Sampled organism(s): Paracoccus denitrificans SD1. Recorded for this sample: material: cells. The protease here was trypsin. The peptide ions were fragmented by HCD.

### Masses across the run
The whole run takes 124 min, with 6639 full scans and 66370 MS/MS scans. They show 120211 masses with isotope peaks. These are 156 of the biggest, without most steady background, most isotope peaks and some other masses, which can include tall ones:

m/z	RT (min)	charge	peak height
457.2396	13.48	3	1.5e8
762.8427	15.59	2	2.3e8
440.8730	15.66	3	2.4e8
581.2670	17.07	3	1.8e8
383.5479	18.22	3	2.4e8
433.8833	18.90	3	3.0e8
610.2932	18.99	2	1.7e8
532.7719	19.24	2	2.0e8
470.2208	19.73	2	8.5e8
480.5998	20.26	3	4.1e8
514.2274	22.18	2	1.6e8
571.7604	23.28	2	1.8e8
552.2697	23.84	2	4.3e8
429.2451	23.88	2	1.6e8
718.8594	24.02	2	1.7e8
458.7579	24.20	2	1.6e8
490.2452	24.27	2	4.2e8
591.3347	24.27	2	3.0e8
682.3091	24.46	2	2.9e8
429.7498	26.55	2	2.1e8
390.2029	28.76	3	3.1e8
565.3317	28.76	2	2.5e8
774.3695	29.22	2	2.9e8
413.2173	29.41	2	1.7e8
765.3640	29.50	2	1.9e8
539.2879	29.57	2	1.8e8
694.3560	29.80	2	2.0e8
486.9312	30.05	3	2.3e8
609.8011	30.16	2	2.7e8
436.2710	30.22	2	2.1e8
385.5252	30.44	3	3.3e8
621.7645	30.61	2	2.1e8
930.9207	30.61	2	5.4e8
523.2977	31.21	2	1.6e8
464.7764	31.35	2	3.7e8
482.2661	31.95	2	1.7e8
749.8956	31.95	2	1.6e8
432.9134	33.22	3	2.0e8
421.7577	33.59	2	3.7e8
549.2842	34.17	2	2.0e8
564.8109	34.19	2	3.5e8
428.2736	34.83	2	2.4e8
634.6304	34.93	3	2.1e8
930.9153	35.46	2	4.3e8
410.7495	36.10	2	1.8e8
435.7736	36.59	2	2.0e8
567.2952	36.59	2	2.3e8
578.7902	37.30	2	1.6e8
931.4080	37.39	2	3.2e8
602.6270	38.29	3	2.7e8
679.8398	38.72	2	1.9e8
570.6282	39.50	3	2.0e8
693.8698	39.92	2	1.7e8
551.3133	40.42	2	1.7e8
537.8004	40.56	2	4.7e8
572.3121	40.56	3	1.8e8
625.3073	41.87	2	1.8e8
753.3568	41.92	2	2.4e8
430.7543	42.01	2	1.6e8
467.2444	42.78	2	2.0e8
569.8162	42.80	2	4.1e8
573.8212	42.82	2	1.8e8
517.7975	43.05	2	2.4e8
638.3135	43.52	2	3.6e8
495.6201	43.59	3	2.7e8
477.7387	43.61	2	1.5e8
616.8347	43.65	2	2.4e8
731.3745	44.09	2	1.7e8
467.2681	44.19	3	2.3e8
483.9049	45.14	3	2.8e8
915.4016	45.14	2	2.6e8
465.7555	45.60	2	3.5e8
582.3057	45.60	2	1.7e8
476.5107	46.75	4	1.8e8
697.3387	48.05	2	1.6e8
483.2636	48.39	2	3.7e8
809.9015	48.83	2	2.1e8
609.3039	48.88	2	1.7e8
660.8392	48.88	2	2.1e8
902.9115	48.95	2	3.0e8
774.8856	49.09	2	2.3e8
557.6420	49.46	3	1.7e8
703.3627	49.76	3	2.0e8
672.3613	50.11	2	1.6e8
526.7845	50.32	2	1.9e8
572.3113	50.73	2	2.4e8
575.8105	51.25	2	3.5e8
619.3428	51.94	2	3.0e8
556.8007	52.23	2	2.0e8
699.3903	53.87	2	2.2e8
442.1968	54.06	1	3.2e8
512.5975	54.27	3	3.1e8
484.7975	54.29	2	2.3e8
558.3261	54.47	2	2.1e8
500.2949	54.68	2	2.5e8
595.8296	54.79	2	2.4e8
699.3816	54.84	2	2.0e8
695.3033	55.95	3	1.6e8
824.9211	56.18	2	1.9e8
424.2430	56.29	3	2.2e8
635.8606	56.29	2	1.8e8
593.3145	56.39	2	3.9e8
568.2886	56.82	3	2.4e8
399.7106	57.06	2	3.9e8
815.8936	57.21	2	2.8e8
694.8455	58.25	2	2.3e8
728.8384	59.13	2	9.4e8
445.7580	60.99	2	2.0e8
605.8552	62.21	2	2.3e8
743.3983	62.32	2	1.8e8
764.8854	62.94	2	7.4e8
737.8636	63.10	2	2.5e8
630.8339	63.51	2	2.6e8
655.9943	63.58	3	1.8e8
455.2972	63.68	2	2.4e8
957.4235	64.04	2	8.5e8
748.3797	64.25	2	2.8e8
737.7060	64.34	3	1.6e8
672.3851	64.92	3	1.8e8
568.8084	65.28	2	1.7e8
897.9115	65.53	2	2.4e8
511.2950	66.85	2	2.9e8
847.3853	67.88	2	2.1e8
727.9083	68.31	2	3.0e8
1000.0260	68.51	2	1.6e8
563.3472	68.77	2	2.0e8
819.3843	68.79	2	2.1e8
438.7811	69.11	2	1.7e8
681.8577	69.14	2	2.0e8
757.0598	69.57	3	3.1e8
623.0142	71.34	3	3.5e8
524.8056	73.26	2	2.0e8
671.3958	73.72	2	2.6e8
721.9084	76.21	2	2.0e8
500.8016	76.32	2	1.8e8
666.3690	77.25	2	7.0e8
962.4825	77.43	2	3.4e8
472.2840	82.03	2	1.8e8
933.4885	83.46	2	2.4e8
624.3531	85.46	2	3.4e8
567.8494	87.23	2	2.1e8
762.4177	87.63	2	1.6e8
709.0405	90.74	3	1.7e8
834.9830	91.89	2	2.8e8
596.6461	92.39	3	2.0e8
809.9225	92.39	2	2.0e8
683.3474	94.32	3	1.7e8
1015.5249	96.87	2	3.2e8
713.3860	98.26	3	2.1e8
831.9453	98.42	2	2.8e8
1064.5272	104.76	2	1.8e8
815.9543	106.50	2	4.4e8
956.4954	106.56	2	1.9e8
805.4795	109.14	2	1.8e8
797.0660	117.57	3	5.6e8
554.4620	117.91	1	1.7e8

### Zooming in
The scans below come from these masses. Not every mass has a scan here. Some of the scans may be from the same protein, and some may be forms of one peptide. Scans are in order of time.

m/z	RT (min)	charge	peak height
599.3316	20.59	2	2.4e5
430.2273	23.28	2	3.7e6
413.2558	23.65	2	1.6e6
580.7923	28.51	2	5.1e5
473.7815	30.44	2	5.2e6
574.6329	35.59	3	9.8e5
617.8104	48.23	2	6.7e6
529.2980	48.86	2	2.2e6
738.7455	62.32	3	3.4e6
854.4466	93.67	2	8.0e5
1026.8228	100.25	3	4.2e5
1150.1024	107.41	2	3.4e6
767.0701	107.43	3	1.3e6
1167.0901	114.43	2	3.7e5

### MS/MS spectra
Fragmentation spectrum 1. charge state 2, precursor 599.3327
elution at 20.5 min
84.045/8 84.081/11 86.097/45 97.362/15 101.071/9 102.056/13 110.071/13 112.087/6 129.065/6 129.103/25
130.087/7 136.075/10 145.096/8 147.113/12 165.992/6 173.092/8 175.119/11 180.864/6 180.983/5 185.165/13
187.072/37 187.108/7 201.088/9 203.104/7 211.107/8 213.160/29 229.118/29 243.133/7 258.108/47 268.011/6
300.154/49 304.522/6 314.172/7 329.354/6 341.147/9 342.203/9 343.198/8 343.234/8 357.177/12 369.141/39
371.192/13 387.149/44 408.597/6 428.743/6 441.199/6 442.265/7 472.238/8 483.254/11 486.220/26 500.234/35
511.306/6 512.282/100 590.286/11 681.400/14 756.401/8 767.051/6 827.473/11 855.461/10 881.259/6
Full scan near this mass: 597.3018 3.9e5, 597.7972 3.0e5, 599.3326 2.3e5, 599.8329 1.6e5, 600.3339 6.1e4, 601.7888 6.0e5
Peak assignments: -
Top candidate: none found

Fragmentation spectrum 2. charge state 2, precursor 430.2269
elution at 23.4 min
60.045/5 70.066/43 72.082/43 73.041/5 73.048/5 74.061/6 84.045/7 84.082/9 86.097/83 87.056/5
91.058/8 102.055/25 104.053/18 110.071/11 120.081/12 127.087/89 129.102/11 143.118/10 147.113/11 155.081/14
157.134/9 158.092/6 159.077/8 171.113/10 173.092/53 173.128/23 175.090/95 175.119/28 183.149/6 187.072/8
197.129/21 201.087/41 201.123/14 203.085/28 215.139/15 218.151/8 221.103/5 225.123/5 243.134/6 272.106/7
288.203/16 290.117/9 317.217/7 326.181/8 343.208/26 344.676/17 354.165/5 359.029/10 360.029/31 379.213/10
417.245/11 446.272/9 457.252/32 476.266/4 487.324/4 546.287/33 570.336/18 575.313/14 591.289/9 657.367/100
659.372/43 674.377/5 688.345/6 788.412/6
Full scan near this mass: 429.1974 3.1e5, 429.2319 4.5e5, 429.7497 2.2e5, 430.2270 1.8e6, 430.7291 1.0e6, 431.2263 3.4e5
Peak assignments:
y1 +R: 175.119
y3 +PA: 343.208
y4 +N: 457.252
y5 +L: 570.336
y6 +S: 657.367
y7 +M: 788.412
b2 +AM: 203.085
b3 +S: 290.117
y1-NH3: 158.092
y3-NH3: 326.181
b3-H2O: 272.106
a2: 175.090
SL-CO internal: 173.128
SL internal: 201.123
imm. S: 60.045
imm. P: 70.066
imm. L/I: 86.097
imm. N: 87.056
imm. M: 104.053
Top candidate: AMSLNPAR
Confidence: 99%
Could also be: none
Protein: Dihydroorotase (Pden_2554, A1B547)

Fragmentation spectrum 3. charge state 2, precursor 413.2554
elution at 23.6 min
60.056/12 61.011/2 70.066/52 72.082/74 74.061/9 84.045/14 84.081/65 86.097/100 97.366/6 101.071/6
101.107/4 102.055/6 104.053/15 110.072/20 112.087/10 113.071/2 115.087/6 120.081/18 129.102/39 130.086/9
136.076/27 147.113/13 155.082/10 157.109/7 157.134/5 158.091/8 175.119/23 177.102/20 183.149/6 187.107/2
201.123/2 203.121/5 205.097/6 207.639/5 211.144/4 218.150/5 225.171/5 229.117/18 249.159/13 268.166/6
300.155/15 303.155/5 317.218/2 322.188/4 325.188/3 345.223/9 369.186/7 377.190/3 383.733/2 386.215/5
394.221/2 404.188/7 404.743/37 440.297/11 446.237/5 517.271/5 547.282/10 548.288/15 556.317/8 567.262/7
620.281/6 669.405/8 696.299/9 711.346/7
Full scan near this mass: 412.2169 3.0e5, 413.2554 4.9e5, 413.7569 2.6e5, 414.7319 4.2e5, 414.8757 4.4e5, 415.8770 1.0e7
Peak assignments:
y1 +R: 175.119
y4 +PGG: 386.215
y6 +GL: 556.317
y7 +L: 669.405
b4: 440.297
y1-H2O: 157.109
y1-NH3: 158.091
y4-NH3: 369.186
precursor-NH3 2+: 404.743
GLP internal: 268.166
GLPG internal: 325.188
imm. P: 70.066
imm. L/I: 86.097
imm. R-NH3: 112.087
Top candidate: RLGLPGGR
Confidence: 99%
Could also be: none
Protein: Dihydroorotase (Pden_2554, A1B547)

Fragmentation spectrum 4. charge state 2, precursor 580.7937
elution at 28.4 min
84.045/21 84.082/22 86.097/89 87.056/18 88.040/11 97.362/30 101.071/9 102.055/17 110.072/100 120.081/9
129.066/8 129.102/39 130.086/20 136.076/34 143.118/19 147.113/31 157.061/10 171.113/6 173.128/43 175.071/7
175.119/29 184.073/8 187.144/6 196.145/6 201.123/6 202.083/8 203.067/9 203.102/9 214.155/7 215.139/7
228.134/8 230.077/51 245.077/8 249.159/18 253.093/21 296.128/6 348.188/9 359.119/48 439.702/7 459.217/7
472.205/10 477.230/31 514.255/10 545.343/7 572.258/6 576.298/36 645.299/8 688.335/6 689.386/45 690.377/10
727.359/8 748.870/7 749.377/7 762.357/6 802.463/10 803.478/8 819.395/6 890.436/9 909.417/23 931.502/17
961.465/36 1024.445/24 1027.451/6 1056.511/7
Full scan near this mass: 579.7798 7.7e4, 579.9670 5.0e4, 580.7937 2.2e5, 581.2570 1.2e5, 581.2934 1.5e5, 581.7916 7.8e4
Peak assignments:
y1 +K: 147.113
y3 +NS: 348.188
y4 +E: 477.230
y5 +V: 576.298
y6 +L: 689.386
y7 +L: 802.463
y8 +E: 931.502
b2 +ND: 230.077
b3 +E: 359.119
b4 +L: 472.205
y1-H2O: 129.102
y1-NH3: 130.086
y4-H2O: 459.217
a1: 87.056
a2: 202.083
imm. E-H2O: 84.045
imm. K-NH3: 84.082
imm. L/I: 86.097
imm. D: 88.040
imm. E: 102.055
Top candidate: NDELLVENSK
Confidence: 99%
Could also be: none
Protein: DSBA oxidoreductase (Pden_1819, A1B322)

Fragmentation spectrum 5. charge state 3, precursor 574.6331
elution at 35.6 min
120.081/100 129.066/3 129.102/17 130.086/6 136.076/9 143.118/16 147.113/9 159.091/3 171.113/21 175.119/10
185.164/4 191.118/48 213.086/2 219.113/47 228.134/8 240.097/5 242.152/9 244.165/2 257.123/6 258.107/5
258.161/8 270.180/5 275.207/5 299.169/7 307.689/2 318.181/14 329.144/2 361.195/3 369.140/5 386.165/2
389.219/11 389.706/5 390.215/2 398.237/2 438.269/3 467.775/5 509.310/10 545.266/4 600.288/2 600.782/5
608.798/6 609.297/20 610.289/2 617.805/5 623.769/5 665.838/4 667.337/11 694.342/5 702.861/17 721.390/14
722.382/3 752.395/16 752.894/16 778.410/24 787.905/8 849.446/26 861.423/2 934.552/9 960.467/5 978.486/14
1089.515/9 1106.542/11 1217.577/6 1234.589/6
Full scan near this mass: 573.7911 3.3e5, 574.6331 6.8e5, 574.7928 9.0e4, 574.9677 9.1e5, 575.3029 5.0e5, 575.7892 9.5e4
Peak assignments:
y1 +K: 147.113
y2 +K: 275.207
y3 +Y: 438.269
y4 +A: 509.310
y6 +PD: 721.390
y6 2+: 361.195
y7 +G: 778.410
y7 2+: 389.706
y8 +A: 849.446
y9 +E: 978.486
y10 +Q: 1106.542
y11 +Q: 1234.589
y11 2+: 617.805
y12 2+ +V: 667.337
y13 2+ +A: 702.861
y14 2+ +V: 752.395
y15 2+ +A: 787.905
b2 +FA: 219.113
b3 +V: 318.181
b4 +A: 389.219
y1-H2O: 129.102
y1-NH3: 130.086
y9-H2O: 960.467
y10-NH3: 1089.515
y10-NH3 2+: 545.266
y11-NH3: 1217.577
y11-H2O 2+: 608.798
y11-NH3 2+: 609.297
y13-NH3 2+: 694.342
a2: 191.118
AG internal: 129.066
AV-CO internal: 143.118
AV internal: 171.113
PD internal: 213.086
VQ internal: 228.134
QE-H2O internal: 240.097
AVA internal: 242.152
QQ internal: 257.123
QE internal: 258.107
VAV internal: 270.180
AVQ internal: 299.169
QEA internal: 329.144
QQE internal: 386.165
VAVQ internal: 398.237
imm. F: 120.081
imm. Y: 136.076
y14 2+ M+1: 752.894
Top candidate: FAVAVQQEAGPDAYKK
Confidence: 99%
Could also be: none
Protein: DSBA oxidoreductase (Pden_1819, A1B322)

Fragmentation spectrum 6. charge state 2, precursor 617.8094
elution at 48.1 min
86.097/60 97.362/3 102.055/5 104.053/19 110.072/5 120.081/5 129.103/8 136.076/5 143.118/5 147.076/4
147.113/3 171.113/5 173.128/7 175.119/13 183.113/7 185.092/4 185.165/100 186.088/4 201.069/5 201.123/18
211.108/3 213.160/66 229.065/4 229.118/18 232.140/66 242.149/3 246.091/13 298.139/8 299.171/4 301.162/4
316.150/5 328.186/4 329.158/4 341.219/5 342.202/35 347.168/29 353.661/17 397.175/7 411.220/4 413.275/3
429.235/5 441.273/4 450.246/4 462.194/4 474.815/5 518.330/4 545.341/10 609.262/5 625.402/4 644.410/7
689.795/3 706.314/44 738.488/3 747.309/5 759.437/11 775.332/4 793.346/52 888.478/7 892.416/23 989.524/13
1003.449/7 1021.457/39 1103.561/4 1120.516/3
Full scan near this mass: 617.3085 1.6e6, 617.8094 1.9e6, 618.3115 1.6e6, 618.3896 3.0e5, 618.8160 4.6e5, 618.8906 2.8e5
Peak assignments:
y1 +R: 175.119
y5: 545.341
y6 +V: 644.410
y7 +D: 759.437
y8 +E: 888.478
y9 +T: 989.524
y10 +N: 1103.561
b2 +MN: 246.091
b2-NH3: 229.065
imm. L/I: 86.097
imm. E: 102.055
imm. M: 104.053
Top candidate: MNTEDVSAVLR
Confidence: 99%
Could also be: none
Protein: DSBA oxidoreductase (Pden_1819, A1B322)

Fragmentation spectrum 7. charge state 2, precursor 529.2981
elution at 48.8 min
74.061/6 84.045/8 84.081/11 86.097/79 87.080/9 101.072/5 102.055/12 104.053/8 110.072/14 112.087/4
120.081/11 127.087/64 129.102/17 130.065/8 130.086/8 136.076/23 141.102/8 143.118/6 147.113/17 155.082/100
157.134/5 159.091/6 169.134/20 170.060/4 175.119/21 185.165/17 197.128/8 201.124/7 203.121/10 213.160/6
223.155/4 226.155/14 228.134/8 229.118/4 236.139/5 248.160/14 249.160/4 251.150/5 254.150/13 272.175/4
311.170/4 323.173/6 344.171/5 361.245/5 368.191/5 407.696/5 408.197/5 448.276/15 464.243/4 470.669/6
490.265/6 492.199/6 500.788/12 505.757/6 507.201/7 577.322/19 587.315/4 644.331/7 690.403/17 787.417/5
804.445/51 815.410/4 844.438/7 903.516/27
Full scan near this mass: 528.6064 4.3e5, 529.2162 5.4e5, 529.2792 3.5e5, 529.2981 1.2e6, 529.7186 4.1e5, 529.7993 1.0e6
Peak assignments:
y1 +K: 147.113
y2 +T: 248.160
y3 +L: 361.245
y4 +S: 448.276
y5 +E: 577.322
y6 +L: 690.403
y7 +N: 804.445
y8 +V: 903.516
y9 2+ +P: 500.788
b2 +GP: 155.082
b3 +V: 254.150
b4 +N: 368.191
y1-H2O: 129.102
y1-NH3: 130.086
y7-NH3: 787.417
b3-H2O: 236.139
a2: 127.087
a3: 226.155
PV-CO internal: 169.134
PV internal: 197.128
SL internal: 201.124
NL internal: 228.134
PVN internal: 311.170
imm. T: 74.061
imm. E-H2O: 84.045
imm. K-NH3: 84.081
imm. L/I: 86.097
imm. E: 102.055
Top candidate: GPVNLESLTK
Confidence: 99%
Could also be: none
Protein: DSBA oxidoreductase (Pden_1819, A1B322)

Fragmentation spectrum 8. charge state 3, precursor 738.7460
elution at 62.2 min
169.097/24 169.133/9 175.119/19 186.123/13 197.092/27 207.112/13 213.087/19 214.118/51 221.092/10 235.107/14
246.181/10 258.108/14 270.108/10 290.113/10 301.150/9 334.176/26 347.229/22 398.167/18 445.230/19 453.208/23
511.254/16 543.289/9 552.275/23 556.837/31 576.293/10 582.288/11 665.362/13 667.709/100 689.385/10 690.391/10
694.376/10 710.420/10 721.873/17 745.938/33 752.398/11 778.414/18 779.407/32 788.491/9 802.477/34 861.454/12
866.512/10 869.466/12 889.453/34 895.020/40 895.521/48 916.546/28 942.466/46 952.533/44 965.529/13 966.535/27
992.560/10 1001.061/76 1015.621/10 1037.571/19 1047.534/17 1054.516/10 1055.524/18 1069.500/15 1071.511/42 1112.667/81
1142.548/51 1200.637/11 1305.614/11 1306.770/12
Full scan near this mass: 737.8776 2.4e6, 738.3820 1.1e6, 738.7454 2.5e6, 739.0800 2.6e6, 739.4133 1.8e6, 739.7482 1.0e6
Peak assignments: -
Top candidate: no peptide assigned

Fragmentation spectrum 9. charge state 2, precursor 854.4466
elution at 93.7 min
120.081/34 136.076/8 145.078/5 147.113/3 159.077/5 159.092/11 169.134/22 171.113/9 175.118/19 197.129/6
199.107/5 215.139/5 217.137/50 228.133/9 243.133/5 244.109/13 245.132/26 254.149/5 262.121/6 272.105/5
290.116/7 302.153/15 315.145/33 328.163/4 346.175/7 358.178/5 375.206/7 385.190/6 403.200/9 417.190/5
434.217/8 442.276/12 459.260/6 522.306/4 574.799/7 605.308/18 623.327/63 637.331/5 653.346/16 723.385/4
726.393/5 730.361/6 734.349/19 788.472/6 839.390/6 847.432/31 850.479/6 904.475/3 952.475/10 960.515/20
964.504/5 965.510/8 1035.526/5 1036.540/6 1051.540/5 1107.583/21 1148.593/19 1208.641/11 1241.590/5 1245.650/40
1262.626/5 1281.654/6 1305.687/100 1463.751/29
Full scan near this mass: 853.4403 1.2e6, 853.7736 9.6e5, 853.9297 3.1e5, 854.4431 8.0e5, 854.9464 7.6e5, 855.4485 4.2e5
Peak assignments:
y1 +R: 175.118
y5: 605.308
y6 +E: 734.349
y7 +I: 847.432
y8 +I: 960.515
y9 +F: 1107.583
y10 +T: 1208.641
y11 +P: 1305.687
y11 2+: 653.346
y13 +GT: 1463.751
b2 +IM: 245.132
b3 +G: 302.153
b4 +T: 403.200
b4-H2O: 385.190
b7-H2O: 730.361
a2: 217.137
a4: 375.206
GT internal: 159.077
TP-CO internal: 171.113
TP internal: 199.107
IE-CO internal: 215.139
IE internal: 243.133
MGT-H2O internal: 272.105
MGT internal: 290.116
PTF-H2O internal: 328.163
PTF internal: 346.175
PTFI internal: 459.260
imm. F: 120.081
Top candidate: IMGTPTFIIEGEMLR
Confidence: 99%
Could also be: none
Protein: DSBA oxidoreductase (Pden_1819, A1B322)
Likely also present: WGAFPPVISDDTFVR, charge 2, m/z 853.93; its peaks: b2 244.109, b3 315.145, y4 522.306, y5 637.331, y7 839.390, y8 952.475, y9 1051.540, y10 1148.593, y11 1245.650

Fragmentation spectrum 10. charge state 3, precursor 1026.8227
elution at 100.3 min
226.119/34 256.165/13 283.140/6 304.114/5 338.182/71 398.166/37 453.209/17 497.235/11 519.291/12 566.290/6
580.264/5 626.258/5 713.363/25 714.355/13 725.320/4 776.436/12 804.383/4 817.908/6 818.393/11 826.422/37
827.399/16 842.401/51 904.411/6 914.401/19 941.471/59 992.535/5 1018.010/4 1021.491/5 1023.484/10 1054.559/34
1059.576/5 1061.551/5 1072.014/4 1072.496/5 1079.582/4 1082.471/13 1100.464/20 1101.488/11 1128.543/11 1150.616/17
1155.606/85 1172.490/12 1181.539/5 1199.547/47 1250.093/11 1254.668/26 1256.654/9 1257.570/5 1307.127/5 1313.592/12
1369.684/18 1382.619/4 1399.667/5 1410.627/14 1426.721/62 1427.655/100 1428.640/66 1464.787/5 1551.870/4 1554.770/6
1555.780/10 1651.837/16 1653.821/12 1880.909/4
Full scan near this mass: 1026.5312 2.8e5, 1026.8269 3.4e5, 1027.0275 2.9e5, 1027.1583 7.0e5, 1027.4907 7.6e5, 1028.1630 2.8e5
Peak assignments:
y2 +YR: 338.182
y3 +D: 453.209
y4 +I: 566.290
y5 +F: 713.363
y6 +E: 842.401
y7 +V: 941.471
y8 +L: 1054.559
y9 +T: 1155.606
y10 +V: 1254.668
y11 +D: 1369.684
y12 +G: 1426.721
y13 +Q: 1554.770
y14 +P: 1651.837
y14 2+: 826.422
b3 +AAI: 256.165
b9: 914.401
b10 +W: 1100.464
b11 +V: 1199.547
b13 +GG: 1313.592
b14 +N: 1427.655
y14-NH3 2+: 817.908
b10-H2O: 1082.471
b11-H2O: 1181.539
b14-NH3: 1410.627
PQ internal: 226.119
PQG internal: 283.140
PQGD internal: 398.166
PQGDV internal: 497.235
y13 M+1: 1555.780
Top candidate: AAIFDDGHSWVGGNPQGDVTLVEFIDYR
Confidence: 99%
Could also be: none
Protein: DSBA oxidoreductase (Pden_1819, A1B322)

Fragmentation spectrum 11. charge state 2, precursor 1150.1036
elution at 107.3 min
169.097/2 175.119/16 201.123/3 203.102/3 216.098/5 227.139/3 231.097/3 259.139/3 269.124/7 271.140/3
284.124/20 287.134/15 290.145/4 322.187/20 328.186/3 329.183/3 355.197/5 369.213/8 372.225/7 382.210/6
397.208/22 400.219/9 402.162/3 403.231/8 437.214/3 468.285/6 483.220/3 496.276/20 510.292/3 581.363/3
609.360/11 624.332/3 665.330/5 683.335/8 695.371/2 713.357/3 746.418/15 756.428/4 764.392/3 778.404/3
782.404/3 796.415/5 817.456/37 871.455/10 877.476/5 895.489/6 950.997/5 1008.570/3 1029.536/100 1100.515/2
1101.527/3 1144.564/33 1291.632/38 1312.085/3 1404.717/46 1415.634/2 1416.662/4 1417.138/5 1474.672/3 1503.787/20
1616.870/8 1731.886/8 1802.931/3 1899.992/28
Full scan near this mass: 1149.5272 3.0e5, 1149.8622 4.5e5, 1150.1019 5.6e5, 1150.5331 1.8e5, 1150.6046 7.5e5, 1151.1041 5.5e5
Peak assignments:
y1 +R: 175.119
y2 +D: 290.145
y3 +L: 403.231
y6 +PFV: 746.418
y7 +A: 817.456
y9 +PD: 1029.536
y10 +D: 1144.564
y11 +F: 1291.632
y12 +L: 1404.717
y13 +V: 1503.787
y14 +L: 1616.870
y15 +D: 1731.886
y16 +A: 1802.931
y17 +P: 1899.992
b2 +LS: 201.123
b4 +AG: 329.183
b5 +A: 400.219
b8 +PAD: 683.335
b9 +L: 796.415
b10 +V: 895.489
b11 +L: 1008.570
b5-H2O: 382.210
b8-H2O: 665.330
b9-H2O: 778.404
b10-H2O: 877.476
a5: 372.225
AP internal: 169.097
SAG internal: 216.098
PAD internal: 284.124
SAGA internal: 287.134
DLV internal: 328.186
PADL internal: 397.208
PADLV internal: 496.276
PADLVL internal: 609.360
Top candidate: LSAGAPADLVLFDPDAPFVLDR
Confidence: 99%
Could also be: none
Protein: Dihydroorotase (Pden_2554, A1B547)

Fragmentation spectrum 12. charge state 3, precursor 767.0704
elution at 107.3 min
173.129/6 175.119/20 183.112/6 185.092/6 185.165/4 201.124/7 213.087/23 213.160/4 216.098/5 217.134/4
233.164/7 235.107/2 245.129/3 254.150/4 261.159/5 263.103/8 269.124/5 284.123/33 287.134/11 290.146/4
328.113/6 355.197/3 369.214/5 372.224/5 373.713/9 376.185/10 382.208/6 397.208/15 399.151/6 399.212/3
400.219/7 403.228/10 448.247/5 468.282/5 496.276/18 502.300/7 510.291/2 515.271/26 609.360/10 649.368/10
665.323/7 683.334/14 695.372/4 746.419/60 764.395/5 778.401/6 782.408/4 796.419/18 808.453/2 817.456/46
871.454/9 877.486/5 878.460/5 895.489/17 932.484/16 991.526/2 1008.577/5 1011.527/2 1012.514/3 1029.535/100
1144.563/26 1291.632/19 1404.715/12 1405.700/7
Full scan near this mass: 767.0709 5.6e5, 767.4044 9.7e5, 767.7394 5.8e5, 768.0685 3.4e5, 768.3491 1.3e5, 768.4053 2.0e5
The same neutral mass as scan 11, in a different charge state and at about the same time. Recurring here: that scan's y2, y3, y6, y7, y9, y10, y11 and y12.
Peak assignments:
y1 +R: 175.119
y2 +D: 290.146
y3 +L: 403.228
y4 +V: 502.300
y5 +F: 649.368
y6 +P: 746.419
y6 2+: 373.713
y7 +A: 817.456
y8 +D: 932.484
y9 +P: 1029.535
y9 2+: 515.271
y10 +D: 1144.563
y11 +F: 1291.632
y12 +L: 1404.715
b2 +LS: 201.124
b5 +AGA: 400.219
b8 +PAD: 683.334
b9 +L: 796.419
b10 +V: 895.489
b11 +L: 1008.577
y9-H2O: 1011.527
y9-NH3: 1012.514
b2-H2O: 183.112
b3-H2O: 254.150
b5-H2O: 382.208
b8-H2O: 665.323
b10-H2O: 877.486
a2: 173.129
a5: 372.224
DP-CO internal: 185.092
LV-CO internal: 185.165
DP internal: 213.087
LV internal: 213.160
SAG internal: 216.098
PF-CO internal: 217.134
LF-CO internal: 233.164
FD-CO internal: 235.107
PF internal: 245.129
LF internal: 261.159
FD internal: 263.103
PAD internal: 284.123
SAGA internal: 287.134
DPD internal: 328.113
LFD internal: 376.185
PADL internal: 397.208
DPDA internal: 399.151
PADLV internal: 496.276
PADLVL internal: 609.360
Top candidate: LSAGAPADLVLFDPDAPFVLDR
Confidence: 99%
Could also be: none
Protein: Dihydroorotase (Pden_2554, A1B547)

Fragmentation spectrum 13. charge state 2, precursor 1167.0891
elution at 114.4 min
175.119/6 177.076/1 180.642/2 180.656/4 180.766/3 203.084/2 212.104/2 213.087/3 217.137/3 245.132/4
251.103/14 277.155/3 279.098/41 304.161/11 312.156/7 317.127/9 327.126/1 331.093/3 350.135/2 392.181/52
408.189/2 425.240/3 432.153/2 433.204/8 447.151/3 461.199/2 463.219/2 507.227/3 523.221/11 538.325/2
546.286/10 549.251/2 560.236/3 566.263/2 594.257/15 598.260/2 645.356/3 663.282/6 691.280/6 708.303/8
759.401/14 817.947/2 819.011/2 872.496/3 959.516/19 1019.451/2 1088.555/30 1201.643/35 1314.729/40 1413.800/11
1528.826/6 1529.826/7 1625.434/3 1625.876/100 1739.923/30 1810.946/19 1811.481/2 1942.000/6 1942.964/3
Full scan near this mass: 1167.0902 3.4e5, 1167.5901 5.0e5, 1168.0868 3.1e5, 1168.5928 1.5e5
Peak assignments:
y1 +R: 175.119
y2 +E: 304.161
y3 +E: 433.204
y4 +L: 546.286
y5 +V: 645.356
y6 +N: 759.401
y8 +SI: 959.516
y9 +E: 1088.555
y10 +I: 1201.643
y11 +L: 1314.729
y12 +V: 1413.800
y13 +D: 1528.826
y14 +P: 1625.876
y15 +N: 1739.923
y16 +A: 1810.946
y17 +M: 1942.000
b2 +DY: 279.098
b3 +L: 392.181
b4 +M: 523.221
b5 +A: 594.257
b6 +N: 708.303
b9 +PDV: 1019.451
b6-NH3: 691.280
a2: 251.103
a5: 566.263
MA internal: 203.084
NP internal: 212.104
PD internal: 213.087
LM-CO internal: 217.137
LM internal: 245.132
YL internal: 277.155
PDV internal: 312.156
MAN internal: 317.127
PDVL internal: 425.240
PDVLI internal: 538.325
y13 M+1: 1529.826
Top candidate: DYLMANPDVLIESINVLEER
Confidence: 99%
Could also be: none
Protein: DSBA oxidoreductase (Pden_1819, A1B322)

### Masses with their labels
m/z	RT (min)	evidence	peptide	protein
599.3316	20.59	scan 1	unknown	-
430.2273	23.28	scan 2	AMSLNPAR	Dihydroorotase (A1B547)
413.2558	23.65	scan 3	RLGLPGGR	Dihydroorotase (A1B547)
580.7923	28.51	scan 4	NDELLVENSK	DSBA oxidoreductase (A1B322)
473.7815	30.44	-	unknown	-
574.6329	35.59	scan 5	FAVAVQQEAGPDAYKK	DSBA oxidoreductase (A1B322)
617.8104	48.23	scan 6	MNTEDVSAVLR	DSBA oxidoreductase (A1B322)
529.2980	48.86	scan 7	GPVNLESLTK	DSBA oxidoreductase (A1B322)
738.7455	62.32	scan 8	unknown	-
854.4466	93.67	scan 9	IMGTPTFIIEGEMLR	DSBA oxidoreductase (A1B322)
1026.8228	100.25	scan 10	AAIFDDGHSWVGGNPQGDVTLVEFIDYR	DSBA oxidoreductase (A1B322)
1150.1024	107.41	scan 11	LSAGAPADLVLFDPDAPFVLDR	Dihydroorotase (A1B547)
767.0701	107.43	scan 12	LSAGAPADLVLFDPDAPFVLDR	Dihydroorotase (A1B547)
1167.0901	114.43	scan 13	DYLMANPDVLIESINVLEER	DSBA oxidoreductase (A1B322)

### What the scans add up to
- Scans 2, 3, 11 and 12: 3 peptides of Dihydroorotase (Pden_2554, A1B547). These scans cover residues 350-387 of its 423 residues.
- Scans 4, 5, 6, 7, 9, 10 and 13: 7 peptides of DSBA oxidoreductase (Pden_1819, A1B322). These scans cover residues 39-58, 66-103, 144-159, 169-178, 194-204 and 215-229 of its 250 residues.